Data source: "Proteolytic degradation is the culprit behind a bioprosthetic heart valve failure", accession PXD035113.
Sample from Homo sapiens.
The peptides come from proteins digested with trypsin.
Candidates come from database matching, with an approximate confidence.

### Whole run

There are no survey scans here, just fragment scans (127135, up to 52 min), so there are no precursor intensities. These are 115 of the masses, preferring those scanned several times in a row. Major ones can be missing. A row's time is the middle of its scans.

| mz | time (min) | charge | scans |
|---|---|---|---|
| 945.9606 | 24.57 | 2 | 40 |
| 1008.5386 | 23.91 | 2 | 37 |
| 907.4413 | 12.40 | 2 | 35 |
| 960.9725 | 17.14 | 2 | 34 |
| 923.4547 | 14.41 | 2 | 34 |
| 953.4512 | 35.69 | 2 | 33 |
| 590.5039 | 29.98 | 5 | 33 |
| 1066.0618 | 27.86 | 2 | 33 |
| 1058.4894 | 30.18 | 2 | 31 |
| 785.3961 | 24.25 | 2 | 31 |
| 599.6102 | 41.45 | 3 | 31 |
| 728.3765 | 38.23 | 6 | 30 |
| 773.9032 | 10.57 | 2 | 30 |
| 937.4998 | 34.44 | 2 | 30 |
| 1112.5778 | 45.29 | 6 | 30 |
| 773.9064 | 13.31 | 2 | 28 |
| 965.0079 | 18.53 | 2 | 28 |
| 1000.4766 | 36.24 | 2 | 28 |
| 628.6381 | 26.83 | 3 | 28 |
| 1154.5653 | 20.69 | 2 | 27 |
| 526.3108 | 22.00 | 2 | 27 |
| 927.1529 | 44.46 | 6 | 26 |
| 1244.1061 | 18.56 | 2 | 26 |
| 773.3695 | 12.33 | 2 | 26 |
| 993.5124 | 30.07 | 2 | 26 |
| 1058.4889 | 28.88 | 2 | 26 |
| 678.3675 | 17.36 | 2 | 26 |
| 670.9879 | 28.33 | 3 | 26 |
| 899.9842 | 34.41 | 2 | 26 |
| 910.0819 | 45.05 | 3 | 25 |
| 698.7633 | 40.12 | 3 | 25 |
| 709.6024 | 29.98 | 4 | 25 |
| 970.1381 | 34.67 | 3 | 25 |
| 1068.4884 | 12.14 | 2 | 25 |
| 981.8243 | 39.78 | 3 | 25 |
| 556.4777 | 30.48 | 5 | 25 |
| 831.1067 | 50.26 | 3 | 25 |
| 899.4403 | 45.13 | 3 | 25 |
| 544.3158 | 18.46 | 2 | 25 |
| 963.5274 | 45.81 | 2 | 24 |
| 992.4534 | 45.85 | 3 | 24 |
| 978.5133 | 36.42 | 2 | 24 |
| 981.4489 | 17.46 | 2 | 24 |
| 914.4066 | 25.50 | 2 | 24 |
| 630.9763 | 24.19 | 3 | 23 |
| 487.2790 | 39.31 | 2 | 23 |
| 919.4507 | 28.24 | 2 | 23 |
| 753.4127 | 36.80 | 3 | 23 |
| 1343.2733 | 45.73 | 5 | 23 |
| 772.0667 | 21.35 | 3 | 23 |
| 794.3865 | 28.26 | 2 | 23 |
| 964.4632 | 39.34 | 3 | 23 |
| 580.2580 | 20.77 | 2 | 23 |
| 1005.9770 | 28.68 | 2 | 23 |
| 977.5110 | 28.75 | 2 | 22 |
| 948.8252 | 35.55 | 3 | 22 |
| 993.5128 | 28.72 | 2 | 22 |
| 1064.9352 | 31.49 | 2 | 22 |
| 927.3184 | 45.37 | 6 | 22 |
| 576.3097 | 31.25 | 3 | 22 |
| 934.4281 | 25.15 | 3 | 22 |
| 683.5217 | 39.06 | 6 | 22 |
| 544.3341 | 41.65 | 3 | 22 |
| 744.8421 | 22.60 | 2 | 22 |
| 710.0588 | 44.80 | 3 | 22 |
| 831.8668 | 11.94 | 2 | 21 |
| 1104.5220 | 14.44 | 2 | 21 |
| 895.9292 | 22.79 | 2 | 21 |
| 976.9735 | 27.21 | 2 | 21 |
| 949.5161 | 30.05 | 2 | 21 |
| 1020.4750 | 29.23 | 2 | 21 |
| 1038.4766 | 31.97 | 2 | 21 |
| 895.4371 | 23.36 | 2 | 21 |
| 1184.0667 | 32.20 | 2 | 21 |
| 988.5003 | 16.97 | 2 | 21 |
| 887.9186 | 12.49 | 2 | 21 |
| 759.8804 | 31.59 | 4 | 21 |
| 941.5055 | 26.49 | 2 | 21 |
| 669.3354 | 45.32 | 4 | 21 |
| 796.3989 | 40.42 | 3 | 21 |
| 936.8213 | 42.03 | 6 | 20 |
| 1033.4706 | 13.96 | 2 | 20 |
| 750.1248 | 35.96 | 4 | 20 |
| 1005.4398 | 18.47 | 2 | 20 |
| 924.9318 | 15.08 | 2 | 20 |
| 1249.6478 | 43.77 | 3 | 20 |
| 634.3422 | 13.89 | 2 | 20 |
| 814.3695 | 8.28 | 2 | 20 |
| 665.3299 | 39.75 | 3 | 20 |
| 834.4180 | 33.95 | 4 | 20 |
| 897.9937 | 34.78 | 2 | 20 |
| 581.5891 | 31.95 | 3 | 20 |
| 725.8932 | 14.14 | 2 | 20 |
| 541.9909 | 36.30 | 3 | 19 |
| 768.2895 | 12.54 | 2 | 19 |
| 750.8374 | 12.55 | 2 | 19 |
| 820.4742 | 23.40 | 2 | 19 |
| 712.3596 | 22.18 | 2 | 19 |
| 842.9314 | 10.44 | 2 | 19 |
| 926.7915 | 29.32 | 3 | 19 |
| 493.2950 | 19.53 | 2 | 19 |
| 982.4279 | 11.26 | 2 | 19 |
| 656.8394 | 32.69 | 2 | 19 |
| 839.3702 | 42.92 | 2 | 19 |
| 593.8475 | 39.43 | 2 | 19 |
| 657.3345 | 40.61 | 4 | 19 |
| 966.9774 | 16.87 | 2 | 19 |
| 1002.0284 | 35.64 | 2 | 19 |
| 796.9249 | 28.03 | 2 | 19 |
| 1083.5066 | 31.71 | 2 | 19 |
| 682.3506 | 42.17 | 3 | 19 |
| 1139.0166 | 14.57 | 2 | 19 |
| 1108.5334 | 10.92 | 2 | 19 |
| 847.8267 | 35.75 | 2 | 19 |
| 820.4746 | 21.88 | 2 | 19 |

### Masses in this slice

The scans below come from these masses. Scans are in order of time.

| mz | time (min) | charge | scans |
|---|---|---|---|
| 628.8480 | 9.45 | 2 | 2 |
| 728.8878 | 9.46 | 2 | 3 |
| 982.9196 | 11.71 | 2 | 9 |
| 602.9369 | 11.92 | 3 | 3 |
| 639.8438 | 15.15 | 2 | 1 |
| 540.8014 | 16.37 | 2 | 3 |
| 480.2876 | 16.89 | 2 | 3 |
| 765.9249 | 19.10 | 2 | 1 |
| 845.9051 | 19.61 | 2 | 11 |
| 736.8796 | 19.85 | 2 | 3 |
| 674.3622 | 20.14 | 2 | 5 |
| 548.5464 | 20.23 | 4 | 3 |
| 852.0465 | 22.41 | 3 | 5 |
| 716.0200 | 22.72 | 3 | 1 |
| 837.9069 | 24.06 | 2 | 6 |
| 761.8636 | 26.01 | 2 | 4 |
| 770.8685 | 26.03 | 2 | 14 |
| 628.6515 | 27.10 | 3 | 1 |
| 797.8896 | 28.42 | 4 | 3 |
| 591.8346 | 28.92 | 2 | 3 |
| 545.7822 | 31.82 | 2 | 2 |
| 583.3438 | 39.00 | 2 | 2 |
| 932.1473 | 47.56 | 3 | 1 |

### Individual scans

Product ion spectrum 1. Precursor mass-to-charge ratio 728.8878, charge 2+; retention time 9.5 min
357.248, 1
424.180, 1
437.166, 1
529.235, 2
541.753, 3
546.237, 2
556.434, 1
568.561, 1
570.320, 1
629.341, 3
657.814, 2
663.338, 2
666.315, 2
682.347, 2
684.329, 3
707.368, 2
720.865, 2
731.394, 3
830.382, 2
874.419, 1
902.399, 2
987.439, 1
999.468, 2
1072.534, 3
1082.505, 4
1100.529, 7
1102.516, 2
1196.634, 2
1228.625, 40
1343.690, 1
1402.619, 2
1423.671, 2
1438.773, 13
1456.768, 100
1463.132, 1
Top hit: TSETKHDTSLKPI, probability 99%
What each peak is:
357.248, 1 [y3]
424.180, 1 [?]
437.166, 1 [?]
529.235, 2 [?]
541.753, 3 [b10-H2O^2+]
546.237, 2 [?]
556.434, 1 [?]
568.561, 1 [?]
570.320, 1 [y10^2+]
629.341, 3 [?]
657.814, 2 [?]
663.338, 2 [b12^2+]
666.315, 2 [b6-H2O]
682.347, 2 [?]
684.329, 3 [b6]
707.368, 2 [?]
720.865, 2 [?]
731.394, 3 [?]
830.382, 2 [?]
874.419, 1 [?]
902.399, 2 [?]
987.439, 1 [b9]
999.468, 2 [?]
1072.534, 3 [?]
1082.505, 4 [b10-H2O]
1100.529, 7 [b10]
1102.516, 2 [?]
1196.634, 2 [?]
1228.625, 40 [b11]
1343.690, 1 [?]
1402.619, 2 [?]
1423.671, 2 [?]
1438.773, 13 [?]
1456.768, 100 [parent]
1463.132, 1 [?]

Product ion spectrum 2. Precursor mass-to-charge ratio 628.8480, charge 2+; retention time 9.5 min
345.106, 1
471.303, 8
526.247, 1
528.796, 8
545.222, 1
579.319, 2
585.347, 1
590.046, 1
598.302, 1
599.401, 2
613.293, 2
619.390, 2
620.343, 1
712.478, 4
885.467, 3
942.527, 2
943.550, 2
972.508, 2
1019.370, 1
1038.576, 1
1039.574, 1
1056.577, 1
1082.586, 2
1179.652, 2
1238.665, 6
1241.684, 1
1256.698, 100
Top hit: SLNDDLKPAKR, probability 90%
What each peak is:
345.106, 1 [internal NDD]
471.303, 8 [y4]
526.247, 1 [?]
528.796, 8 [y9^2+]
545.222, 1 [b5]
579.319, 2 [?]
585.347, 1 [y10^2+]
590.046, 1 [?]
598.302, 1 [?]
599.401, 2 [y5]
613.293, 2 [?]
619.390, 2 [?]
620.343, 1 [parent-NH3^2+]
712.478, 4 [y6]
885.467, 3 [?]
942.527, 2 [y8]
943.550, 2 [?]
972.508, 2 [?]
1019.370, 1 [?]
1038.576, 1 [y9-H2O]
1039.574, 1 [y9-H2O iso1]
1056.577, 1 [y9]
1082.586, 2 [b10]
1179.652, 2 [?]
1238.665, 6 [?]
1241.684, 1 [?]
1256.698, 100 [parent]

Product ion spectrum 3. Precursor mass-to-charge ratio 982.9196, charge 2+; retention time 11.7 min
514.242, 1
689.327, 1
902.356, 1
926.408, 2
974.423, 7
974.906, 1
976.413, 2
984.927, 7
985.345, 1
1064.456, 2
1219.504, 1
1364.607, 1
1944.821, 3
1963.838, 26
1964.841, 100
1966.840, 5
Top hit: NPSSAGSWNSGSSGPGSTGN[Deamidated]R, probability 50%; alternatively other, probability 50%
What each peak is:
514.242, 1 [?]
689.327, 1 [y7]
902.356, 1 [?]
926.408, 2 [?]
974.423, 7 [parent-NH3^2+]
974.906, 1 [?]
976.413, 2 [?]
984.927, 7 [?]
985.345, 1 [?]
1064.456, 2 [y12]
1219.504, 1 [b13]
1364.607, 1 [y14]
1944.821, 3 [?]
1963.838, 26 [?]
1964.841, 100 [parent]
1966.840, 5 [?]

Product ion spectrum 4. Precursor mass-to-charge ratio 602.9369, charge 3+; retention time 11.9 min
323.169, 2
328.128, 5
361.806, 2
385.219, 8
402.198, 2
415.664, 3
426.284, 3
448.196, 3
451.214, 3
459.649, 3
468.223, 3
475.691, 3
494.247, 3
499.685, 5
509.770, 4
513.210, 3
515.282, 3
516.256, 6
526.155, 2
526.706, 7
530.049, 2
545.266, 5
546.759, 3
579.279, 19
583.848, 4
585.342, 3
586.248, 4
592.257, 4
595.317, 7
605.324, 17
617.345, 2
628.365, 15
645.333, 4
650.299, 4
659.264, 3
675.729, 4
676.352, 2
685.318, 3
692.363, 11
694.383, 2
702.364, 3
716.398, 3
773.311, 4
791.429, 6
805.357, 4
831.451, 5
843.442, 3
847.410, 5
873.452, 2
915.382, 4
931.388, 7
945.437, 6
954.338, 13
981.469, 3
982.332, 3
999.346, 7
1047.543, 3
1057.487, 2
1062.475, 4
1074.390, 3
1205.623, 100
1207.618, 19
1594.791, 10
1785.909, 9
Top hit: C[Carbamidomethyl]HTC[Carbamidomethyl]QNGGTVILM[Oxidation]DGK, probability 60%; alternatively other, probability 40%
What each peak is:
323.169, 2 [?]
328.128, 5 [?]
361.806, 2 [?]
385.219, 8 [?]
402.198, 2 [y4-CH4SO]
415.664, 3 [?]
426.284, 3 [?]
448.196, 3 [?]
451.214, 3 [?]
459.649, 3 [?]
468.223, 3 [?]
475.691, 3 [?]
494.247, 3 [?]
499.685, 5 [b9-H2O^2+]
509.770, 4 [?]
513.210, 3 [?]
515.282, 3 [y5-CH4SO]
516.256, 6 [?]
526.155, 2 [?]
526.706, 7 [?]
530.049, 2 [?]
545.266, 5 [?]
546.759, 3 [?]
579.279, 19 [y5]
583.848, 4 [?]
585.342, 3 [?]
586.248, 4 [?]
592.257, 4 [?]
595.317, 7 [?]
605.324, 17 [?]
617.345, 2 [?]
628.365, 15 [y6-CH4SO]
645.333, 4 [?]
650.299, 4 [?]
659.264, 3 [?]
675.729, 4 [?]
676.352, 2 [?]
685.318, 3 [?]
692.363, 11 [y6]
694.383, 2 [?]
702.364, 3 [?]
716.398, 3 [?]
773.311, 4 [?]
791.429, 6 [y7]
805.357, 4 [?]
831.451, 5 [?]
843.442, 3 [?]
847.410, 5 [?]
873.452, 2 [?]
915.382, 4 [?]
931.388, 7 [?]
945.437, 6 [?]
954.338, 13 [?]
981.469, 3 [?]
982.332, 3 [?]
999.346, 7 [b9-NH3]
1047.543, 3 [?]
1057.487, 2 [?]
1062.475, 4 [?]
1074.390, 3 [?]
1205.623, 100 [?]
1207.618, 19 [?]
1594.791, 10 [?]
1785.909, 9 [?]

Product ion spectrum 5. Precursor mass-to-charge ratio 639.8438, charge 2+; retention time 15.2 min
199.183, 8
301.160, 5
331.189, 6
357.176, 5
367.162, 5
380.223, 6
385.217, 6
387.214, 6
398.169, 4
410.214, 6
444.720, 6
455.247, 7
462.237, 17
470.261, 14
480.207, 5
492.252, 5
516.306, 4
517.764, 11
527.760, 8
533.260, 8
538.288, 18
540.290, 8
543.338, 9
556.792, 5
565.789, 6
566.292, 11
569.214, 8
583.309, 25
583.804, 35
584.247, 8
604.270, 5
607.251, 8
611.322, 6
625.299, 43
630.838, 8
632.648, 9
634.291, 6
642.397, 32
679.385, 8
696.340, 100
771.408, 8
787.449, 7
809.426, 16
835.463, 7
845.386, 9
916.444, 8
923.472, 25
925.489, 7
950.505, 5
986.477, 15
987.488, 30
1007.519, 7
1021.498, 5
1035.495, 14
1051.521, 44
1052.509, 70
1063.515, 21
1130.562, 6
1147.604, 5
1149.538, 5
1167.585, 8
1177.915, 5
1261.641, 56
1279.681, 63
Top hit: ILENIASHEPR, probability 99%
What each peak is:
199.183, 8 [a2]
301.160, 5 [?]
331.189, 6 [?]
357.176, 5 [internal LEN]
367.162, 5 [?]
380.223, 6 [?]
385.217, 6 [?]
387.214, 6 [?]
398.169, 4 [?]
410.214, 6 [?]
444.720, 6 [?]
455.247, 7 [?]
462.237, 17 [y8^2+]
470.261, 14 [b4]
480.207, 5 [?]
492.252, 5 [?]
516.306, 4 [?]
517.764, 11 [y9-H2O^2+]
527.760, 8 [?]
533.260, 8 [?]
538.288, 18 [?]
540.290, 8 [?]
543.338, 9 [?]
556.792, 5 [?]
565.789, 6 [?]
566.292, 11 [?]
569.214, 8 [?]
583.309, 25 [y10^2+]
583.804, 35 [?]
584.247, 8 [?]
604.270, 5 [?]
607.251, 8 [?]
611.322, 6 [?]
625.299, 43 [y5]
630.838, 8 [parent-H2O^2+]
632.648, 9 [?]
634.291, 6 [?]
642.397, 32 [?]
679.385, 8 [?]
696.340, 100 [y6]
771.408, 8 [?]
787.449, 7 [?]
809.426, 16 [y7]
835.463, 7 [?]
845.386, 9 [?]
916.444, 8 [?]
923.472, 25 [y8]
925.489, 7 [?]
950.505, 5 [?]
986.477, 15 [?]
987.488, 30 [?]
1007.519, 7 [b9]
1021.498, 5 [?]
1035.495, 14 [y9-NH3]
1051.521, 44 [?]
1052.509, 70 [y9]
1063.515, 21 [?]
1130.562, 6 [?]
1147.604, 5 [y10-H2O]
1149.538, 5 [?]
1167.585, 8 [?]
1177.915, 5 [?]
1261.641, 56 [?]
1279.681, 63 [?]

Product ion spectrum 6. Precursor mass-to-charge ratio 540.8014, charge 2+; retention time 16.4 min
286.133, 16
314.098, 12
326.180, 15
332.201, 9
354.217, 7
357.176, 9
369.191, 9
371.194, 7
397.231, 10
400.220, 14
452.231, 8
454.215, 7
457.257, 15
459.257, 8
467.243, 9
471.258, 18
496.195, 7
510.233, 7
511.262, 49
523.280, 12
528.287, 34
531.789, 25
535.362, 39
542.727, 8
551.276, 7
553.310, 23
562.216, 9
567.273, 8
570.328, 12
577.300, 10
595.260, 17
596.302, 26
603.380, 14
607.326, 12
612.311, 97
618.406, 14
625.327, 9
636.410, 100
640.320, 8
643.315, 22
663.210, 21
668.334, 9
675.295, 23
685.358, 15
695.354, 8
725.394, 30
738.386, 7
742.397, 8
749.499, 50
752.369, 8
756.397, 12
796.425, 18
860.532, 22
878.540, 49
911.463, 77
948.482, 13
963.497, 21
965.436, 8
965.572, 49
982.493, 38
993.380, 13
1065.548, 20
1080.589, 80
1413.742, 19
Top hit: DSEITFIKK, probability 99%
What each peak is:
286.133, 16 [?]
314.098, 12 [b3-H2O]
326.180, 15 [?]
332.201, 9 [?]
354.217, 7 [?]
357.176, 9 [?]
369.191, 9 [?]
371.194, 7 [?]
397.231, 10 [?]
400.220, 14 [?]
452.231, 8 [?]
454.215, 7 [?]
457.257, 15 [?]
459.257, 8 [?]
467.243, 9 [?]
471.258, 18 [?]
496.195, 7 [?]
510.233, 7 [?]
511.262, 49 [?]
523.280, 12 [?]
528.287, 34 [?]
531.789, 25 [?]
535.362, 39 [y4]
542.727, 8 [?]
551.276, 7 [?]
553.310, 23 [?]
562.216, 9 [?]
567.273, 8 [?]
570.328, 12 [?]
577.300, 10 [?]
595.260, 17 [?]
596.302, 26 [?]
603.380, 14 [?]
607.326, 12 [?]
612.311, 97 [?]
618.406, 14 [y5-H2O]
625.327, 9 [?]
636.410, 100 [y5]
640.320, 8 [?]
643.315, 22 [?]
663.210, 21 [?]
668.334, 9 [?]
675.295, 23 [b6-H2O]
685.358, 15 [?]
695.354, 8 [?]
725.394, 30 [?]
738.386, 7 [?]
742.397, 8 [?]
749.499, 50 [y6]
752.369, 8 [?]
756.397, 12 [?]
796.425, 18 [?]
860.532, 22 [y7-H2O]
878.540, 49 [y7]
911.463, 77 [?]
948.482, 13 [?]
963.497, 21 [?]
965.436, 8 [?]
965.572, 49 [y8]
982.493, 38 [?]
993.380, 13 [?]
1065.548, 20 [?]
1080.589, 80 [?]
1413.742, 19 [?]

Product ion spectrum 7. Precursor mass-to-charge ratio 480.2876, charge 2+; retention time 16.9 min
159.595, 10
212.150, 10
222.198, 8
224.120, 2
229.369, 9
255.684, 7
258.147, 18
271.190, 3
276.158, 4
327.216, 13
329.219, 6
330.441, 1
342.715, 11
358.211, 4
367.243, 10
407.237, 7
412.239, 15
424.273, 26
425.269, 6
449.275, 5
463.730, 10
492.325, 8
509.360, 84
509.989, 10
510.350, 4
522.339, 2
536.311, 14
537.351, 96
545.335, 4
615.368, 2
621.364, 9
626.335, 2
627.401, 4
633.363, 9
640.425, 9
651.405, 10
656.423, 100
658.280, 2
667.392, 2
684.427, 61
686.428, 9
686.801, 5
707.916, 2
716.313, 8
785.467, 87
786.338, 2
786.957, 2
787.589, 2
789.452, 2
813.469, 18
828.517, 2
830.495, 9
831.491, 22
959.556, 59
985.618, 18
Top hit: GLRPLFEK, probability 99%
What each peak is:
159.595, 10 [?]
212.150, 10 [?]
222.198, 8 [?]
224.120, 2 [?]
229.369, 9 [?]
255.684, 7 [?]
258.147, 18 [y2-H2O]
271.190, 3 [?]
276.158, 4 [y2]
327.216, 13 [b3]
329.219, 6 [?]
330.441, 1 [?]
342.715, 11 [b6^2+]
358.211, 4 [?]
367.243, 10 [?]
407.237, 7 [b7^2+]
412.239, 15 [?]
424.273, 26 [b4]
425.269, 6 [?]
449.275, 5 [?]
463.730, 10 [?]
492.325, 8 [?]
509.360, 84 [a5]
509.989, 10 [?]
510.350, 4 [?]
522.339, 2 [?]
536.311, 14 [y4]
537.351, 96 [b5]
545.335, 4 [?]
615.368, 2 [?]
621.364, 9 [?]
626.335, 2 [?]
627.401, 4 [?]
633.363, 9 [y5]
640.425, 9 [?]
651.405, 10 [?]
656.423, 100 [?]
658.280, 2 [?]
667.392, 2 [b6-NH3]
684.427, 61 [b6]
686.428, 9 [?]
686.801, 5 [?]
707.916, 2 [?]
716.313, 8 [?]
785.467, 87 [a7]
786.338, 2 [?]
786.957, 2 [?]
787.589, 2 [?]
789.452, 2 [y6]
813.469, 18 [b7]
828.517, 2 [?]
830.495, 9 [?]
831.491, 22 [?]
959.556, 59 [?]
985.618, 18 [?]

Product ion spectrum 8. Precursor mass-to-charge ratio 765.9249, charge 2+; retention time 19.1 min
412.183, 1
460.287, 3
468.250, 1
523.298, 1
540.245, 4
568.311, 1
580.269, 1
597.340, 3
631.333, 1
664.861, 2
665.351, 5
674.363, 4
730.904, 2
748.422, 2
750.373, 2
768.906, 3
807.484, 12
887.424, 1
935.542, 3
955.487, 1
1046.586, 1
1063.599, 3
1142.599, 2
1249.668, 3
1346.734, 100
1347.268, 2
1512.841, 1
Top hit: ALPGEQQPLHALTR, probability 99%
What each peak is:
412.183, 1 [internal PGEQ]
460.287, 3 [y4]
468.250, 1 [b5]
523.298, 1 [y9-H2O^2+]
540.245, 4 [internal PGEQQ]
568.311, 1 [?]
580.269, 1 [?]
597.340, 3 [y5]
631.333, 1 [?]
664.861, 2 [y12-H2O^2+]
665.351, 5 [y12-NH3^2+]
674.363, 4 [?]
730.904, 2 [?]
748.422, 2 [?]
750.373, 2 [?]
768.906, 3 [?]
807.484, 12 [y7]
887.424, 1 [?]
935.542, 3 [y8]
955.487, 1 [?]
1046.586, 1 [y9-NH3]
1063.599, 3 [y9]
1142.599, 2 [b11]
1249.668, 3 [y11]
1346.734, 100 [y12]
1347.268, 2 [?]
1512.841, 1 [?]

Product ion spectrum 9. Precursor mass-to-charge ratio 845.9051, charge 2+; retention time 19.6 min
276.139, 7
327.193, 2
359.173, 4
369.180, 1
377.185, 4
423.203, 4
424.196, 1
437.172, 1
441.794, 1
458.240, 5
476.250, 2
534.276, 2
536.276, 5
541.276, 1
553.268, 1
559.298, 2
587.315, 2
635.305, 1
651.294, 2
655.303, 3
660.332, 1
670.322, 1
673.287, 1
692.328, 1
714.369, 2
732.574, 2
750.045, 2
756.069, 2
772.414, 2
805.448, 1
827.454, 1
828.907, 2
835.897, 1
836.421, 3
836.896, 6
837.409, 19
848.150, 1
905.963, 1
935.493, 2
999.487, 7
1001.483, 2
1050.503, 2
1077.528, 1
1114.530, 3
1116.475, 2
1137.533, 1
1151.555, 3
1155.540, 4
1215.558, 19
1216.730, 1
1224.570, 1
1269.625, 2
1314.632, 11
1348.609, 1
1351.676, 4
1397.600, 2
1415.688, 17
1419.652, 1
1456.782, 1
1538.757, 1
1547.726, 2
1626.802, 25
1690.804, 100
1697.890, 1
Top hit: FQTVTDYGKDLM[Oxidation]EK, probability 99%
What each peak is:
276.139, 7 [b2]
327.193, 2 [?]
359.173, 4 [b3-H2O]
369.180, 1 [?]
377.185, 4 [b3]
423.203, 4 [?]
424.196, 1 [?]
437.172, 1 [internal TDYG]
441.794, 1 [?]
458.240, 5 [b4-H2O]
476.250, 2 [b4]
534.276, 2 [?]
536.276, 5 [y4]
541.276, 1 [?]
553.268, 1 [?]
559.298, 2 [b5-H2O]
587.315, 2 [?]
635.305, 1 [?]
651.294, 2 [y5]
655.303, 3 [?]
660.332, 1 [?]
670.322, 1 [?]
673.287, 1 [?]
692.328, 1 [b6]
714.369, 2 [?]
732.574, 2 [?]
750.045, 2 [?]
756.069, 2 [?]
772.414, 2 [?]
805.448, 1 [?]
827.454, 1 [?]
828.907, 2 [?]
835.897, 1 [?]
836.421, 3 [y7]
836.896, 6 [parent-H2O^2+]
837.409, 19 [parent-NH3^2+]
848.150, 1 [?]
905.963, 1 [?]
935.493, 2 [y8-CH4SO]
999.487, 7 [y8]
1001.483, 2 [?]
1050.503, 2 [?]
1077.528, 1 [?]
1114.530, 3 [y9]
1116.475, 2 [?]
1137.533, 1 [b10-H2O]
1151.555, 3 [?]
1155.540, 4 [b10]
1215.558, 19 [y10]
1216.730, 1 [?]
1224.570, 1 [?]
1269.625, 2 [?]
1314.632, 11 [y11]
1348.609, 1 [?]
1351.676, 4 [y12-CH4SO]
1397.600, 2 [?]
1415.688, 17 [y12]
1419.652, 1 [?]
1456.782, 1 [?]
1538.757, 1 [?]
1547.726, 2 [?]
1626.802, 25 [?]
1690.804, 100 [parent]
1697.890, 1 [?]

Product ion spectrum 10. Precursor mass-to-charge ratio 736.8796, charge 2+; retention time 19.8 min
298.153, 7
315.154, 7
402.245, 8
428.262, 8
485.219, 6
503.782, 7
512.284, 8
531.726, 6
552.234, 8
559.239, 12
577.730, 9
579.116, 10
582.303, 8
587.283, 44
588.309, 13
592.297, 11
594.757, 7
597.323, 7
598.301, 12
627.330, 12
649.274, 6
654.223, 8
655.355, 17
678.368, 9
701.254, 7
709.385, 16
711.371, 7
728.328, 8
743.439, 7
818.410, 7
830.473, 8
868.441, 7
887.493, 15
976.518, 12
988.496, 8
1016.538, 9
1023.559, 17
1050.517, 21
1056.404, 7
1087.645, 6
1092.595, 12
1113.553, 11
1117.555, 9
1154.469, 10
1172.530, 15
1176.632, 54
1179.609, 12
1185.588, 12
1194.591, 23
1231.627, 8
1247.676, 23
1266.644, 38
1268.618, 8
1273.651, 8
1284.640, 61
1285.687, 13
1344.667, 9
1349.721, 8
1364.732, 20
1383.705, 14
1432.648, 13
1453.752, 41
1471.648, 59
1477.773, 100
Top hit: AQEGLRPGTLC[Carbamidomethyl]TVA, probability 80%; alternatively other, probability 20%
What each peak is:
298.153, 7 [?]
315.154, 7 [?]
402.245, 8 [?]
428.262, 8 [?]
485.219, 6 [?]
503.782, 7 [?]
512.284, 8 [b10^2+]
531.726, 6 [?]
552.234, 8 [?]
559.239, 12 [?]
577.730, 9 [?]
579.116, 10 [?]
582.303, 8 [?]
587.283, 44 [?]
588.309, 13 [?]
592.297, 11 [b11^2+]
594.757, 7 [?]
597.323, 7 [?]
598.301, 12 [?]
627.330, 12 [?]
649.274, 6 [?]
654.223, 8 [?]
655.355, 17 [b6]
678.368, 9 [?]
701.254, 7 [?]
709.385, 16 [?]
711.371, 7 [?]
728.328, 8 [?]
743.439, 7 [?]
818.410, 7 [y8]
830.473, 8 [?]
868.441, 7 [?]
887.493, 15 [?]
976.518, 12 [?]
988.496, 8 [?]
1016.538, 9 [?]
1023.559, 17 [b10]
1050.517, 21 [?]
1056.404, 7 [?]
1087.645, 6 [?]
1092.595, 12 [?]
1113.553, 11 [?]
1117.555, 9 [?]
1154.469, 10 [?]
1172.530, 15 [?]
1176.632, 54 [?]
1179.609, 12 [?]
1185.588, 12 [?]
1194.591, 23 [?]
1231.627, 8 [?]
1247.676, 23 [?]
1266.644, 38 [?]
1268.618, 8 [?]
1273.651, 8 [y12]
1284.640, 61 [b12]
1285.687, 13 [?]
1344.667, 9 [?]
1349.721, 8 [?]
1364.732, 20 [?]
1383.705, 14 [b13]
1432.648, 13 [?]
1453.752, 41 [?]
1471.648, 59 [?]
1477.773, 100 [?]

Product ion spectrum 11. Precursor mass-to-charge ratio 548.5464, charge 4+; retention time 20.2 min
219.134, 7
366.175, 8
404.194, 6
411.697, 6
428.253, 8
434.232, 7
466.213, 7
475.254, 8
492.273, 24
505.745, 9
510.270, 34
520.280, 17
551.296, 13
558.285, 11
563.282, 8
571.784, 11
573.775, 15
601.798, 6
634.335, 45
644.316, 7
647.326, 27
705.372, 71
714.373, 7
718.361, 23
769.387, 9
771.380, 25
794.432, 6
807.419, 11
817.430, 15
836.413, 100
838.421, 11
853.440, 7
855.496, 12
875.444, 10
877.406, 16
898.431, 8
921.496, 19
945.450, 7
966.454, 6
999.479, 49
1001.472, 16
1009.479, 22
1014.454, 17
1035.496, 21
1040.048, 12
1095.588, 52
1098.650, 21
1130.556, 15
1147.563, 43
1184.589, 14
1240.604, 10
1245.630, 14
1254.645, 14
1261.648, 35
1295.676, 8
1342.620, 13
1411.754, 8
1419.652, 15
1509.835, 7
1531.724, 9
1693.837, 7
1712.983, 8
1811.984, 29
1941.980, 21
Top hit: LHEVGRTEPELLVAHAYTR, probability 90%
What each peak is:
219.134, 7 [?]
366.175, 8 [?]
404.194, 6 [?]
411.697, 6 [?]
428.253, 8 [?]
434.232, 7 [?]
466.213, 7 [?]
475.254, 8 [?]
492.273, 24 [?]
505.745, 9 [?]
510.270, 34 [y4]
520.280, 17 [?]
551.296, 13 [?]
558.285, 11 [?]
563.282, 8 [?]
571.784, 11 [?]
573.775, 15 [?]
601.798, 6 [?]
634.335, 45 [?]
644.316, 7 [?]
647.326, 27 [y5]
705.372, 71 [?]
714.373, 7 [?]
718.361, 23 [y6]
769.387, 9 [?]
771.380, 25 [?]
794.432, 6 [?]
807.419, 11 [?]
817.430, 15 [y7]
836.413, 100 [?]
838.421, 11 [?]
853.440, 7 [?]
855.496, 12 [?]
875.444, 10 [?]
877.406, 16 [?]
898.431, 8 [?]
921.496, 19 [?]
945.450, 7 [?]
966.454, 6 [?]
999.479, 49 [?]
1001.472, 16 [?]
1009.479, 22 [?]
1014.454, 17 [?]
1035.496, 21 [?]
1040.048, 12 [?]
1095.588, 52 [?]
1098.650, 21 [?]
1130.556, 15 [b10-H2O]
1147.563, 43 [?]
1184.589, 14 [?]
1240.604, 10 [?]
1245.630, 14 [?]
1254.645, 14 [?]
1261.648, 35 [b11]
1295.676, 8 [?]
1342.620, 13 [?]
1411.754, 8 [?]
1419.652, 15 [?]
1509.835, 7 [?]
1531.724, 9 [?]
1693.837, 7 [?]
1712.983, 8 [?]
1811.984, 29 [y16]
1941.980, 21 [?]

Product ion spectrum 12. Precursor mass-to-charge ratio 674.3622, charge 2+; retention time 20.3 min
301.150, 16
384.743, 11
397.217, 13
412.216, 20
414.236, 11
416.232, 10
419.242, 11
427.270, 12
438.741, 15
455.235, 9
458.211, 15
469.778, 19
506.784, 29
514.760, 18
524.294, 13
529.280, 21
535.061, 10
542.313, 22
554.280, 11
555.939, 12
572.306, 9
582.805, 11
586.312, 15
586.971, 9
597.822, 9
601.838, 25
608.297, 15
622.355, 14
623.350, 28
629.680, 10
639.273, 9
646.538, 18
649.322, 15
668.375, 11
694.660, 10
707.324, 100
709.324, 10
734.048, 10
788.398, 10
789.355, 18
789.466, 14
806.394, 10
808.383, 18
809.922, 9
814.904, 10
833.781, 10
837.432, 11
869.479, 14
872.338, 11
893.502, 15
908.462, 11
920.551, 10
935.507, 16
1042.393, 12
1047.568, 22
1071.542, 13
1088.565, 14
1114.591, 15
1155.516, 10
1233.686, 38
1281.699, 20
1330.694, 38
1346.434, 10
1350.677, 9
Top hit: NSVIKVPMMNSK, probability 99%
What each peak is:
301.150, 16 [b3]
384.743, 11 [?]
397.217, 13 [?]
412.216, 20 [?]
414.236, 11 [b4]
416.232, 10 [?]
419.242, 11 [?]
427.270, 12 [?]
438.741, 15 [?]
455.235, 9 [?]
458.211, 15 [?]
469.778, 19 [?]
506.784, 29 [?]
514.760, 18 [?]
524.294, 13 [y9^2+]
529.280, 21 [?]
535.061, 10 [?]
542.313, 22 [?]
554.280, 11 [?]
555.939, 12 [?]
572.306, 9 [?]
582.805, 11 [?]
586.312, 15 [?]
586.971, 9 [?]
597.822, 9 [?]
601.838, 25 [?]
608.297, 15 [?]
622.355, 14 [?]
623.350, 28 [?]
629.680, 10 [?]
639.273, 9 [?]
646.538, 18 [?]
649.322, 15 [?]
668.375, 11 [?]
694.660, 10 [?]
707.324, 100 [y6]
709.324, 10 [?]
734.048, 10 [?]
788.398, 10 [?]
789.355, 18 [y7-NH3]
789.466, 14 [?]
806.394, 10 [y7]
808.383, 18 [?]
809.922, 9 [?]
814.904, 10 [?]
833.781, 10 [?]
837.432, 11 [?]
869.479, 14 [b8]
872.338, 11 [?]
893.502, 15 [?]
908.462, 11 [?]
920.551, 10 [?]
935.507, 16 [?]
1042.393, 12 [?]
1047.568, 22 [y9]
1071.542, 13 [?]
1088.565, 14 [?]
1114.591, 15 [b10]
1155.516, 10 [?]
1233.686, 38 [y11]
1281.699, 20 [?]
1330.694, 38 [?]
1346.434, 10 [?]
1350.677, 9 [?]

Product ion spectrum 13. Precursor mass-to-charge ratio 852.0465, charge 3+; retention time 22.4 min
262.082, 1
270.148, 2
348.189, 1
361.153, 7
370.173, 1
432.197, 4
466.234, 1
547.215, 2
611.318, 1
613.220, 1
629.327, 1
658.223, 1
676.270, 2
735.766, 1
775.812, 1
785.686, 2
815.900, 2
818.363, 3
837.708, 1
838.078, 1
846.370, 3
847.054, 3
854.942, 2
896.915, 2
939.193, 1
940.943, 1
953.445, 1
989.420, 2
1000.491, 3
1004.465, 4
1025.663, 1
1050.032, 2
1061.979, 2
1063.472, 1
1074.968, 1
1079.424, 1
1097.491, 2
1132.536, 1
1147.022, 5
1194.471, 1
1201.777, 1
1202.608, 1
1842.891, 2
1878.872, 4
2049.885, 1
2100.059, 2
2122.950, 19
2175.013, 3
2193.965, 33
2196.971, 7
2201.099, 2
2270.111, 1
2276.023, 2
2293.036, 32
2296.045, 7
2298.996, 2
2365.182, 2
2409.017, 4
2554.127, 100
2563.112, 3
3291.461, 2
Top hit: TC[Carbamidomethyl]VADESAENC[Carbamidomethyl]DKSLH[Carbamidomethyl]TLFGDK, probability 15%; alternatively TC[Carbamidomethyl]VADESAENC[Carbamidomethyl]DK[Carbamidomethyl]SLHTLFGDK, probability 10%; alternatively TC[Carbamidomethyl]VADESAENC[Carbamidomethyl]D[Carbamidomethyl]KSLHTLFGDK, probability 5%; alternatively TC[Carbamidomethyl]VADESAE[Carbamidomethyl]NC[Carbamidomethyl]DKSLHTLFGDK, probability 5%; alternatively other, probability 65%
These differ only in where the modification sits.
What each peak is under the best match:
262.082, 1 [b2]
270.148, 2 [?]
348.189, 1 [?]
361.153, 7 [b3]
370.173, 1 [?]
432.197, 4 [b4]
466.234, 1 [y4]
547.215, 2 [b5]
611.318, 1 [?]
613.220, 1 [?]
629.327, 1 [?]
658.223, 1 [?]
676.270, 2 [b6]
735.766, 1 [?]
775.812, 1 [?]
785.686, 2 [?]
815.900, 2 [?]
818.363, 3 [y21^3+]
837.708, 1 [?]
838.078, 1 [?]
846.370, 3 [parent-NH3^3+]
847.054, 3 [?]
854.942, 2 [?]
896.915, 2 [?]
939.193, 1 [?]
940.943, 1 [?]
953.445, 1 [?]
989.420, 2 [?]
1000.491, 3 [?]
1004.465, 4 [y17^2+]
1025.663, 1 [?]
1050.032, 2 [?]
1061.979, 2 [y18^2+]
1063.472, 1 [?]
1074.968, 1 [?]
1079.424, 1 [?]
1097.491, 2 [y19^2+]
1132.536, 1 [?]
1147.022, 5 [y20^2+]
1194.471, 1 [?]
1201.777, 1 [?]
1202.608, 1 [?]
1842.891, 2 [?]
1878.872, 4 [y16]
2049.885, 1 [?]
2100.059, 2 [?]
2122.950, 19 [y18]
2175.013, 3 [?]
2193.965, 33 [y19]
2196.971, 7 [?]
2201.099, 2 [?]
2270.111, 1 [?]
2276.023, 2 [y20-NH3]
2293.036, 32 [y20]
2296.045, 7 [?]
2298.996, 2 [?]
2365.182, 2 [?]
2409.017, 4 [?]
2554.127, 100 [parent]
2563.112, 3 [?]
3291.461, 2 [?]

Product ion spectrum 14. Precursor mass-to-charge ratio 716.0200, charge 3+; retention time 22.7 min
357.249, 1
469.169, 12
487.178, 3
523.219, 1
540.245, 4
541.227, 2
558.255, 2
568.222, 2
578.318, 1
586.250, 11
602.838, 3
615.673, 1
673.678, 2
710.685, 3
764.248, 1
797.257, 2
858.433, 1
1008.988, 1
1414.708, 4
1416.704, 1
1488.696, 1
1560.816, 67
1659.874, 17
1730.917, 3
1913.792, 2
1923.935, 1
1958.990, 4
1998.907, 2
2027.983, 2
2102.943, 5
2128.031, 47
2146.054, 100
Top hit: EGDNAVPMQHNNRPTQPLK, probability 90%
What each peak is:
357.249, 1 [y3]
469.169, 12 [b5-H2O]
487.178, 3 [b5]
523.219, 1 [?]
540.245, 4 [?]
541.227, 2 [?]
558.255, 2 [a6]
568.222, 2 [?]
578.318, 1 [?]
586.250, 11 [b6]
602.838, 3 [y10^2+]
615.673, 1 [?]
673.678, 2 [?]
710.685, 3 [?]
764.248, 1 [?]
797.257, 2 [?]
858.433, 1 [?]
1008.988, 1 [y18^2+]
1414.708, 4 [?]
1416.704, 1 [?]
1488.696, 1 [?]
1560.816, 67 [y13]
1659.874, 17 [y14]
1730.917, 3 [y15]
1913.792, 2 [?]
1923.935, 1 [?]
1958.990, 4 [?]
1998.907, 2 [?]
2027.983, 2 [?]
2102.943, 5 [?]
2128.031, 47 [?]
2146.054, 100 [parent]

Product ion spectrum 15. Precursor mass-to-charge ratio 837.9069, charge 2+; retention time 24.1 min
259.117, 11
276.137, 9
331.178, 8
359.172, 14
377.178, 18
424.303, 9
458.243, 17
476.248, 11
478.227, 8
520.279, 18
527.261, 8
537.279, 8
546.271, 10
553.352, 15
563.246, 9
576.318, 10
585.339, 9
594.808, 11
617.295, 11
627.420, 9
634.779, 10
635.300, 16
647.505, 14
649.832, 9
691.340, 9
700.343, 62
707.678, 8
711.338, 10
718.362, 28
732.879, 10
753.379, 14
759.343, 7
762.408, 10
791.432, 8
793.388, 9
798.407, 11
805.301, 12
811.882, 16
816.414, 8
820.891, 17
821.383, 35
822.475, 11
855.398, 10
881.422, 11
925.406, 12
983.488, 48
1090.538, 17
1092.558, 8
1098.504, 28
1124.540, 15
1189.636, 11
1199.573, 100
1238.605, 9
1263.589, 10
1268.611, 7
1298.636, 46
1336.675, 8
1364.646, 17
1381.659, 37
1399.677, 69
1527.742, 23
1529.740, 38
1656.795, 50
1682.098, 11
Relative to scan 9, this peptide measures about 16.00 Da lighter. Shared peaks include scan 9's b2, b3 and b4. Moved by the same mass: that scan's y4 to 520.279, y5 to 635.300, y8 to 983.488, y10 to 1199.573, y11 to 1298.636.
Top hit: FQTVTDYGKDLMEK, probability 99%
What each peak is:
259.117, 11 [?]
276.137, 9 [b2]
331.178, 8 [?]
359.172, 14 [b3-H2O]
377.178, 18 [b3]
424.303, 9 [?]
458.243, 17 [b4-H2O]
476.248, 11 [b4]
478.227, 8 [?]
520.279, 18 [y4]
527.261, 8 [?]
537.279, 8 [?]
546.271, 10 [?]
553.352, 15 [?]
563.246, 9 [?]
576.318, 10 [?]
585.339, 9 [?]
594.808, 11 [?]
617.295, 11 [y5-H2O]
627.420, 9 [?]
634.779, 10 [?]
635.300, 16 [y5]
647.505, 14 [?]
649.832, 9 [?]
691.340, 9 [b12-H2O^2+]
700.343, 62 [b12^2+]
707.678, 8 [?]
711.338, 10 [?]
718.362, 28 [?]
732.879, 10 [?]
753.379, 14 [?]
759.343, 7 [?]
762.408, 10 [?]
791.432, 8 [?]
793.388, 9 [?]
798.407, 11 [?]
805.301, 12 [?]
811.882, 16 [?]
816.414, 8 [?]
820.891, 17 [?]
821.383, 35 [?]
822.475, 11 [?]
855.398, 10 [b7]
881.422, 11 [?]
925.406, 12 [?]
983.488, 48 [y8]
1090.538, 17 [?]
1092.558, 8 [?]
1098.504, 28 [y9]
1124.540, 15 [?]
1189.636, 11 [?]
1199.573, 100 [y10]
1238.605, 9 [?]
1263.589, 10 [?]
1268.611, 7 [b11]
1298.636, 46 [y11]
1336.675, 8 [?]
1364.646, 17 [?]
1381.659, 37 [b12-H2O]
1399.677, 69 [b12]
1527.742, 23 [y13]
1529.740, 38 [?]
1656.795, 50 [?]
1682.098, 11 [?]

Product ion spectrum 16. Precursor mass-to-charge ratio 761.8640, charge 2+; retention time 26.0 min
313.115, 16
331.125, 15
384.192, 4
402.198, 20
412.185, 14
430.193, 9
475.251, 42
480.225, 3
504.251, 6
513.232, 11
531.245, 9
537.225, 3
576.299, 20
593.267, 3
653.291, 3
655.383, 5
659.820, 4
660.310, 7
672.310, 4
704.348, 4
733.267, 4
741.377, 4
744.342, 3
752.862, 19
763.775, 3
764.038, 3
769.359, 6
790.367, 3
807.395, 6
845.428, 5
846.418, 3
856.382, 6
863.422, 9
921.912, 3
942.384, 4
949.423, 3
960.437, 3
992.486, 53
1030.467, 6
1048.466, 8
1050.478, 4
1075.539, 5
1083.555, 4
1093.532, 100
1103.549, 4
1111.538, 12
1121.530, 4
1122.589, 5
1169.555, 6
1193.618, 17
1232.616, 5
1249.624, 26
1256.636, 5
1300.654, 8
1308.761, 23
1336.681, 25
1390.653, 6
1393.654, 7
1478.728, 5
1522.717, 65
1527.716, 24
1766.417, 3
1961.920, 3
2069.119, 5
Top hit: not identified

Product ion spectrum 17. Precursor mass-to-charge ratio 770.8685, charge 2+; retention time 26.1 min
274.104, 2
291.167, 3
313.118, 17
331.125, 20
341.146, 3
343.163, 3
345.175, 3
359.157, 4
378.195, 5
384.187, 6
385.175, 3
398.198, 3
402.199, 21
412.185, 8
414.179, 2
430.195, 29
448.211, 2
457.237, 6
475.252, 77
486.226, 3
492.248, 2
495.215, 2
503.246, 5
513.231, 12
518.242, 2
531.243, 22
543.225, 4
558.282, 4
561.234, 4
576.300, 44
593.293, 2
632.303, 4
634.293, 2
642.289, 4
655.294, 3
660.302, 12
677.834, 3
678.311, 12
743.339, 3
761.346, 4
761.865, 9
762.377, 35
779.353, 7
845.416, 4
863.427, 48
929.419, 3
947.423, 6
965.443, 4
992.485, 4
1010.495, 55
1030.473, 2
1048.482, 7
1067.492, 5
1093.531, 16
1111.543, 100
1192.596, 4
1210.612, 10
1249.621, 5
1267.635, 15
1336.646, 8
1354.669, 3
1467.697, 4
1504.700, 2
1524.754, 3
Top hit: DASGVTFTWTPSSGK, probability 99%
What each peak is:
274.104, 2 [b3]
291.167, 3 [y3]
313.118, 17 [b4-H2O]
331.125, 20 [b4]
341.146, 3 [?]
343.163, 3 [?]
345.175, 3 [internal SGVT]
359.157, 4 [?]
378.195, 5 [y4]
384.187, 6 [?]
385.175, 3 [?]
398.198, 3 [?]
402.199, 21 [a5]
412.185, 8 [b5-H2O]
414.179, 2 [?]
430.195, 29 [b5]
448.211, 2 [?]
457.237, 6 [y5-H2O]
475.252, 77 [y5]
486.226, 3 [?]
492.248, 2 [?]
495.215, 2 [?]
503.246, 5 [a6]
513.231, 12 [b6-H2O]
518.242, 2 [?]
531.243, 22 [b6]
543.225, 4 [?]
558.282, 4 [?]
561.234, 4 [?]
576.300, 44 [y6]
593.293, 2 [?]
632.303, 4 [?]
634.293, 2 [?]
642.289, 4 [?]
655.294, 3 [?]
660.302, 12 [b7-H2O]
677.834, 3 [y13^2+]
678.311, 12 [b7]
743.339, 3 [?]
761.346, 4 [b8-H2O]
761.865, 9 [parent-H2O^2+]
762.377, 35 [y7]
779.353, 7 [b8]
845.416, 4 [y8-H2O]
863.427, 48 [y8]
929.419, 3 [?]
947.423, 6 [b9-H2O]
965.443, 4 [b9]
992.485, 4 [y9-H2O]
1010.495, 55 [y9]
1030.473, 2 [?]
1048.482, 7 [b10-H2O]
1067.492, 5 [?]
1093.531, 16 [y10-H2O]
1111.543, 100 [y10]
1192.596, 4 [y11-H2O]
1210.612, 10 [y11]
1249.621, 5 [y12-H2O]
1267.635, 15 [y12]
1336.646, 8 [y13-H2O]
1354.669, 3 [y13]
1467.697, 4 [?]
1504.700, 2 [?]
1524.754, 3 [?]

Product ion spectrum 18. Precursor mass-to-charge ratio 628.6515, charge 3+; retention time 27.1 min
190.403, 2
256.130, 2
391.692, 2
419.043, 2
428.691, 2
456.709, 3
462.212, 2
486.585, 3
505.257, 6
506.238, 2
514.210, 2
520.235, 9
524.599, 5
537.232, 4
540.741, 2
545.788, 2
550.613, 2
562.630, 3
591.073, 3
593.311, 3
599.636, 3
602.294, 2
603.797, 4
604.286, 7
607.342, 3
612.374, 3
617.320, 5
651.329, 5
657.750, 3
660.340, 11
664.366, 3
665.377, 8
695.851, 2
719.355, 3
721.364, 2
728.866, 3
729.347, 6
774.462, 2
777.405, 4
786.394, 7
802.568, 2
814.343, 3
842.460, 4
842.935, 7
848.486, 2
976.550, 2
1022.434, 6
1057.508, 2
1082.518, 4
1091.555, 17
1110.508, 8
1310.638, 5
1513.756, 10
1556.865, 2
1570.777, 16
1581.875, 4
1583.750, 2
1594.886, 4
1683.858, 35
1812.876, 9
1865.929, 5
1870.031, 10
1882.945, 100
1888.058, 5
Top hit: AELGGHLDQQVEEFRR, probability 99%
What each peak is:
190.403, 2 [?]
256.130, 2 [?]
391.692, 2 [?]
419.043, 2 [?]
428.691, 2 [?]
456.709, 3 [?]
462.212, 2 [?]
486.585, 3 [?]
505.257, 6 [?]
506.238, 2 [?]
514.210, 2 [?]
520.235, 9 [?]
524.599, 5 [?]
537.232, 4 [?]
540.741, 2 [?]
545.788, 2 [?]
550.613, 2 [?]
562.630, 3 [?]
591.073, 3 [?]
593.311, 3 [?]
599.636, 3 [?]
602.294, 2 [?]
603.797, 4 [y9^2+]
604.286, 7 [?]
607.342, 3 [y4]
612.374, 3 [?]
617.320, 5 [?]
651.329, 5 [y10-H2O^2+]
657.750, 3 [?]
660.340, 11 [y10^2+]
664.366, 3 [?]
665.377, 8 [?]
695.851, 2 [?]
719.355, 3 [y5-NH3]
721.364, 2 [?]
728.866, 3 [y11^2+]
729.347, 6 [?]
774.462, 2 [?]
777.405, 4 [?]
786.394, 7 [?]
802.568, 2 [?]
814.343, 3 [?]
842.460, 4 [?]
842.935, 7 [?]
848.486, 2 [?]
976.550, 2 [?]
1022.434, 6 [?]
1057.508, 2 [?]
1082.518, 4 [?]
1091.555, 17 [y8]
1110.508, 8 [?]
1310.638, 5 [?]
1513.756, 10 [y12]
1556.865, 2 [?]
1570.777, 16 [y13]
1581.875, 4 [?]
1583.750, 2 [?]
1594.886, 4 [?]
1683.858, 35 [y14]
1812.876, 9 [y15]
1865.929, 5 [?]
1870.031, 10 [?]
1882.945, 100 [?]
1888.058, 5 [?]

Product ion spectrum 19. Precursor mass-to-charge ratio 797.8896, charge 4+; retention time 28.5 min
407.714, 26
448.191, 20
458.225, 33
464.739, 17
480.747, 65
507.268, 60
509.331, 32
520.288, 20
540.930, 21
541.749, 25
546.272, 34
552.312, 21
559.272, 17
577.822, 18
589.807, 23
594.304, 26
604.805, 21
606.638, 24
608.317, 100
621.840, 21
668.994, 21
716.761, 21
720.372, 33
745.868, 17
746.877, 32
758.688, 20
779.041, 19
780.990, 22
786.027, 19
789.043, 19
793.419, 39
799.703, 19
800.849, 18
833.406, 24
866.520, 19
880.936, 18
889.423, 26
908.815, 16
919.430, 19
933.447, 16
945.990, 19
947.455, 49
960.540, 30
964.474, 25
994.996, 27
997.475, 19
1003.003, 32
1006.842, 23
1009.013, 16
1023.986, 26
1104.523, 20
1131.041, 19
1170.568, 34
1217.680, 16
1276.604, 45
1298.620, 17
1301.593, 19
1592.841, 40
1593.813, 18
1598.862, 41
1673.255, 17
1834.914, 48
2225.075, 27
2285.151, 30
Top hit: RPSC[Carbamidomethyl]DIDKPPPNIELTGNGYNELTGQFR, probability 60%; alternatively other, probability 40%
What each peak is:
407.714, 26 [?]
448.191, 20 [?]
458.225, 33 [internal NELT]
464.739, 17 [?]
480.747, 65 [?]
507.268, 60 [y4]
509.331, 32 [?]
520.288, 20 [?]
540.930, 21 [?]
541.749, 25 [?]
546.272, 34 [?]
552.312, 21 [?]
559.272, 17 [?]
577.822, 18 [?]
589.807, 23 [?]
594.304, 26 [?]
604.805, 21 [?]
606.638, 24 [?]
608.317, 100 [y5]
621.840, 21 [?]
668.994, 21 [b18^3+]
716.761, 21 [?]
720.372, 33 [?]
745.868, 17 [b13^2+]
746.877, 32 [?]
758.688, 20 [?]
779.041, 19 [?]
780.990, 22 [?]
786.027, 19 [?]
789.043, 19 [?]
793.419, 39 [?]
799.703, 19 [?]
800.849, 18 [?]
833.406, 24 [y7-NH3]
866.520, 19 [?]
880.936, 18 [?]
889.423, 26 [?]
908.815, 16 [?]
919.430, 19 [?]
933.447, 16 [?]
945.990, 19 [b17^2+]
947.455, 49 [y8-NH3]
960.540, 30 [?]
964.474, 25 [y8]
994.996, 27 [?]
997.475, 19 [?]
1003.003, 32 [b18^2+]
1006.842, 23 [?]
1009.013, 16 [?]
1023.986, 26 [?]
1104.523, 20 [b20-NH3^2+]
1131.041, 19 [?]
1170.568, 34 [?]
1217.680, 16 [?]
1276.604, 45 [?]
1298.620, 17 [y11]
1301.593, 19 [?]
1592.841, 40 [?]
1593.813, 18 [?]
1598.862, 41 [?]
1673.255, 17 [?]
1834.914, 48 [?]
2225.075, 27 [b20]
2285.151, 30 [?]

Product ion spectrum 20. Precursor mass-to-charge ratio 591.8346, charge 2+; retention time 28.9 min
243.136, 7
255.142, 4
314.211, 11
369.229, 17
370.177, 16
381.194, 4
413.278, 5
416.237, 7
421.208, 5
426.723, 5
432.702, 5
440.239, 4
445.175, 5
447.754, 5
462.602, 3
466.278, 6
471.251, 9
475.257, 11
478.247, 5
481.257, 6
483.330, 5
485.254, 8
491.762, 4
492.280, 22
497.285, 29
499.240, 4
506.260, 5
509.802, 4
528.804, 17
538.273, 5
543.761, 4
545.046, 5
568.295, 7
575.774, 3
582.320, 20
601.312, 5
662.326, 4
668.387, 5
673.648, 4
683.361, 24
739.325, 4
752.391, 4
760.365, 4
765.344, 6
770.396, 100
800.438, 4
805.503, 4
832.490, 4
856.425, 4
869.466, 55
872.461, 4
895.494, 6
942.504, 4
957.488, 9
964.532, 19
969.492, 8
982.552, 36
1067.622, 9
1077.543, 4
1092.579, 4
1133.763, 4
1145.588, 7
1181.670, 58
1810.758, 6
Top hit: SLLVSWQPPR, probability 99%
What each peak is:
243.136, 7 [?]
255.142, 4 [?]
314.211, 11 [b3]
369.229, 17 [y3]
370.177, 16 [?]
381.194, 4 [?]
413.278, 5 [b4]
416.237, 7 [?]
421.208, 5 [?]
426.723, 5 [y7-NH3^2+]
432.702, 5 [?]
440.239, 4 [?]
445.175, 5 [?]
447.754, 5 [?]
462.602, 3 [?]
466.278, 6 [?]
471.251, 9 [?]
475.257, 11 [?]
478.247, 5 [?]
481.257, 6 [?]
483.330, 5 [?]
485.254, 8 [?]
491.762, 4 [?]
492.280, 22 [?]
497.285, 29 [y4]
499.240, 4 [?]
506.260, 5 [?]
509.802, 4 [?]
528.804, 17 [?]
538.273, 5 [?]
543.761, 4 [?]
545.046, 5 [?]
568.295, 7 [?]
575.774, 3 [?]
582.320, 20 [?]
601.312, 5 [?]
662.326, 4 [?]
668.387, 5 [b6-H2O]
673.648, 4 [?]
683.361, 24 [y5]
739.325, 4 [?]
752.391, 4 [y6-H2O]
760.365, 4 [?]
765.344, 6 [?]
770.396, 100 [y6]
800.438, 4 [?]
805.503, 4 [?]
832.490, 4 [?]
856.425, 4 [?]
869.466, 55 [y7]
872.461, 4 [?]
895.494, 6 [?]
942.504, 4 [?]
957.488, 9 [?]
964.532, 19 [y8-H2O]
969.492, 8 [?]
982.552, 36 [y8]
1067.622, 9 [?]
1077.543, 4 [?]
1092.579, 4 [?]
1133.763, 4 [?]
1145.588, 7 [?]
1181.670, 58 [?]
1810.758, 6 [?]

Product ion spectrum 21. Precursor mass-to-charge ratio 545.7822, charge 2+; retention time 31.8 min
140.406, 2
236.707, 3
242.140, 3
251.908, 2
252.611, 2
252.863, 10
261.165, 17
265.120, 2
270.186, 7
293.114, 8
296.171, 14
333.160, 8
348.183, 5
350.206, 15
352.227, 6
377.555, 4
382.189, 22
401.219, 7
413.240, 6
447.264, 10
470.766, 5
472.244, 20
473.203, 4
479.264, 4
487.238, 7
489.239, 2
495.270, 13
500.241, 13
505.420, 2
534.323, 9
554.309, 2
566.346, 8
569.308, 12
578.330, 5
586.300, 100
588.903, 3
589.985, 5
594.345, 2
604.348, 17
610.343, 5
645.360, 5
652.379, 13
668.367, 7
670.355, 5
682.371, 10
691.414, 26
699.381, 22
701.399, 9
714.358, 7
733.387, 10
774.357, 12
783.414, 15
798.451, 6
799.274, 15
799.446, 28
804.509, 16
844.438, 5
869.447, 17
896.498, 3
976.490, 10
Top hit: EYVLPHFSV, probability 99%
What each peak is:
140.406, 2 [?]
236.707, 3 [?]
242.140, 3 [?]
251.908, 2 [?]
252.611, 2 [?]
252.863, 10 [?]
261.165, 17 [?]
265.120, 2 [a2]
270.186, 7 [?]
293.114, 8 [b2]
296.171, 14 [?]
333.160, 8 [?]
348.183, 5 [?]
350.206, 15 [?]
352.227, 6 [?]
377.555, 4 [?]
382.189, 22 [internal PHF]
401.219, 7 [?]
413.240, 6 [?]
447.264, 10 [?]
470.766, 5 [?]
472.244, 20 [?]
473.203, 4 [?]
479.264, 4 [?]
487.238, 7 [b8^2+]
489.239, 2 [y4]
495.270, 13 [internal LPHF]
500.241, 13 [?]
505.420, 2 [?]
534.323, 9 [?]
554.309, 2 [?]
566.346, 8 [?]
569.308, 12 [?]
578.330, 5 [?]
586.300, 100 [y5]
588.903, 3 [?]
589.985, 5 [?]
594.345, 2 [?]
604.348, 17 [?]
610.343, 5 [?]
645.360, 5 [?]
652.379, 13 [?]
668.367, 7 [?]
670.355, 5 [?]
682.371, 10 [?]
691.414, 26 [?]
699.381, 22 [y6]
701.399, 9 [?]
714.358, 7 [?]
733.387, 10 [?]
774.357, 12 [?]
783.414, 15 [?]
798.451, 6 [y7]
799.274, 15 [?]
799.446, 28 [?]
804.509, 16 [?]
844.438, 5 [?]
869.447, 17 [?]
896.498, 3 [?]
976.490, 10 [?]

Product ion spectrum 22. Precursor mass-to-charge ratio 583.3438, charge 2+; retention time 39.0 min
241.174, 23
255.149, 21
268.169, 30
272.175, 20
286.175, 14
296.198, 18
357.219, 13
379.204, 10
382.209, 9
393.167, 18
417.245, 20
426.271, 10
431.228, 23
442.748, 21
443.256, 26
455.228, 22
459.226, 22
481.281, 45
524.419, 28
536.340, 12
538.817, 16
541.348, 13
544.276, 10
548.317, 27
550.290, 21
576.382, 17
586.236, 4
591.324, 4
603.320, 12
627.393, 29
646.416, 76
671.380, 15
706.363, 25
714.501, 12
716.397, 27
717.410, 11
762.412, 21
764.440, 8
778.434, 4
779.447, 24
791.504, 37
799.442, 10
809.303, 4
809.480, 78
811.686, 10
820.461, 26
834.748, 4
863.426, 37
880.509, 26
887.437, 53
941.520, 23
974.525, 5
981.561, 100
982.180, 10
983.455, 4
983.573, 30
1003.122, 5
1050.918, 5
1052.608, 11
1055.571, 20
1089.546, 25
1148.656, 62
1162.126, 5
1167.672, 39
Top hit: AITAYALTLTK, probability 99%
What each peak is:
241.174, 23 [?]
255.149, 21 [?]
268.169, 30 [b3-H2O]
272.175, 20 [?]
286.175, 14 [b3]
296.198, 18 [?]
357.219, 13 [b4]
379.204, 10 [?]
382.209, 9 [?]
393.167, 18 [?]
417.245, 20 [?]
426.271, 10 [?]
431.228, 23 [?]
442.748, 21 [?]
443.256, 26 [?]
455.228, 22 [?]
459.226, 22 [?]
481.281, 45 [?]
524.419, 28 [?]
536.340, 12 [?]
538.817, 16 [y10-H2O^2+]
541.348, 13 [?]
544.276, 10 [?]
548.317, 27 [?]
550.290, 21 [?]
576.382, 17 [?]
586.236, 4 [?]
591.324, 4 [b6]
603.320, 12 [?]
627.393, 29 [?]
646.416, 76 [y6]
671.380, 15 [?]
706.363, 25 [?]
714.501, 12 [?]
716.397, 27 [?]
717.410, 11 [?]
762.412, 21 [?]
764.440, 8 [?]
778.434, 4 [?]
779.447, 24 [?]
791.504, 37 [?]
799.442, 10 [?]
809.303, 4 [?]
809.480, 78 [y7]
811.686, 10 [?]
820.461, 26 [?]
834.748, 4 [?]
863.426, 37 [?]
880.509, 26 [y8]
887.437, 53 [?]
941.520, 23 [?]
974.525, 5 [?]
981.561, 100 [y9]
982.180, 10 [?]
983.455, 4 [?]
983.573, 30 [?]
1003.122, 5 [?]
1050.918, 5 [?]
1052.608, 11 [?]
1055.571, 20 [?]
1089.546, 25 [?]
1148.656, 62 [?]
1162.126, 5 [?]
1167.672, 39 [?]

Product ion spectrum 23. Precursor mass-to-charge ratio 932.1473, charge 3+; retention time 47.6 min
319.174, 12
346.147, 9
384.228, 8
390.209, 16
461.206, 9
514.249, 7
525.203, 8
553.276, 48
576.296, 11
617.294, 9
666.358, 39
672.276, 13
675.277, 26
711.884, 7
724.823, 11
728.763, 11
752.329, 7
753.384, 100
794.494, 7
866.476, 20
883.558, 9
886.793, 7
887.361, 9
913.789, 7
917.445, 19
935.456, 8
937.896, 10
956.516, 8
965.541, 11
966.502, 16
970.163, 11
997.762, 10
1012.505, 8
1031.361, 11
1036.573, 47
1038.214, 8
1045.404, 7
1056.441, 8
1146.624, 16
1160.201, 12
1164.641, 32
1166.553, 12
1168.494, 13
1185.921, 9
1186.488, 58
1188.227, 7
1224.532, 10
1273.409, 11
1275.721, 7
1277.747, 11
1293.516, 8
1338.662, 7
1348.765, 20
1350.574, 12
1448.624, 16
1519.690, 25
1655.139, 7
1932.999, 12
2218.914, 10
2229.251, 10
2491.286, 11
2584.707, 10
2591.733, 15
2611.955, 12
Top hit: M[Oxidation]FETFNVPAMYVAIQAVLSLYASGR, probability 85%; alternatively other, probability 15%
What each peak is:
319.174, 12 [y3]
346.147, 9 [?]
384.228, 8 [internal AIQA]
390.209, 16 [y4]
461.206, 9 [b4-CH4SO]
514.249, 7 [?]
525.203, 8 [b4]
553.276, 48 [y5]
576.296, 11 [?]
617.294, 9 [?]
666.358, 39 [y6]
672.276, 13 [b5]
675.277, 26 [?]
711.884, 7 [?]
724.823, 11 [?]
728.763, 11 [?]
752.329, 7 [?]
753.384, 100 [y7]
794.494, 7 [?]
866.476, 20 [y8]
883.558, 9 [?]
886.793, 7 [?]
887.361, 9 [?]
913.789, 7 [?]
917.445, 19 [?]
935.456, 8 [?]
937.896, 10 [?]
956.516, 8 [?]
965.541, 11 [y9]
966.502, 16 [?]
970.163, 11 [?]
997.762, 10 [?]
1012.505, 8 [?]
1031.361, 11 [?]
1036.573, 47 [y10]
1038.214, 8 [?]
1045.404, 7 [?]
1056.441, 8 [?]
1146.624, 16 [y11-H2O]
1160.201, 12 [?]
1164.641, 32 [y11]
1166.553, 12 [?]
1168.494, 13 [?]
1185.921, 9 [?]
1186.488, 58 [?]
1188.227, 7 [?]
1224.532, 10 [?]
1273.409, 11 [?]
1275.721, 7 [?]
1277.747, 11 [?]
1293.516, 8 [?]
1338.662, 7 [?]
1348.765, 20 [y13]
1350.574, 12 [?]
1448.624, 16 [?]
1519.690, 25 [?]
1655.139, 7 [?]
1932.999, 12 [?]
2218.914, 10 [?]
2229.251, 10 [?]
2491.286, 11 [?]
2584.707, 10 [?]
2591.733, 15 [?]
2611.955, 12 [?]

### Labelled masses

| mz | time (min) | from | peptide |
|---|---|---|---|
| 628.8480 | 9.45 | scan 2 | SLNDDLKPAKR |
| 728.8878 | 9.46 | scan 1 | TSETKHDTSLKPI |
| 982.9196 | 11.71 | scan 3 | NPSSAGSWNSGSSGPGSTGN[Deamidated]R (uncertain) |
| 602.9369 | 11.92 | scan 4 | C[Carbamidomethyl]HTC[Carbamidomethyl]QNGGTVILM[Oxidation]DGK (uncertain) |
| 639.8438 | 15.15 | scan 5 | ILENIASHEPR |
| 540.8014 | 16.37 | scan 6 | DSEITFIKK |
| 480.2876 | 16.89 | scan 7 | GLRPLFEK |
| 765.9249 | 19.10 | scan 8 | ALPGEQQPLHALTR |
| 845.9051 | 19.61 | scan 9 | FQTVTDYGKDLM[Oxidation]EK |
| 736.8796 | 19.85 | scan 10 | AQEGLRPGTLC[Carbamidomethyl]TVA (uncertain) |
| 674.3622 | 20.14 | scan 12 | NSVIKVPMMNSK |
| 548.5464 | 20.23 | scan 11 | LHEVGRTEPELLVAHAYTR |
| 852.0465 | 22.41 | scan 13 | TC[Carbamidomethyl]VADESAENC[Carbamidomethyl]DKSLH[Carbamidomethyl]TLFGDK (only a guess) |
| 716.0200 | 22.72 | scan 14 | EGDNAVPMQHNNRPTQPLK |
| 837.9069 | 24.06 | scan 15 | FQTVTDYGKDLMEK |
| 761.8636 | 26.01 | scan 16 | unknown |
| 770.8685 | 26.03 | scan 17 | DASGVTFTWTPSSGK |
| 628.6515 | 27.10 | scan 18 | AELGGHLDQQVEEFRR |
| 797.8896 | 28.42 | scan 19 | RPSC[Carbamidomethyl]DIDKPPPNIELTGNGYNELTGQFR (uncertain) |
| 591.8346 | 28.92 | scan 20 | SLLVSWQPPR |
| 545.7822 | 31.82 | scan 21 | EYVLPHFSV |
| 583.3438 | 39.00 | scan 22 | AITAYALTLTK |
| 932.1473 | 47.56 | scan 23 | M[Oxidation]FETFNVPAMYVAIQAVLSLYASGR |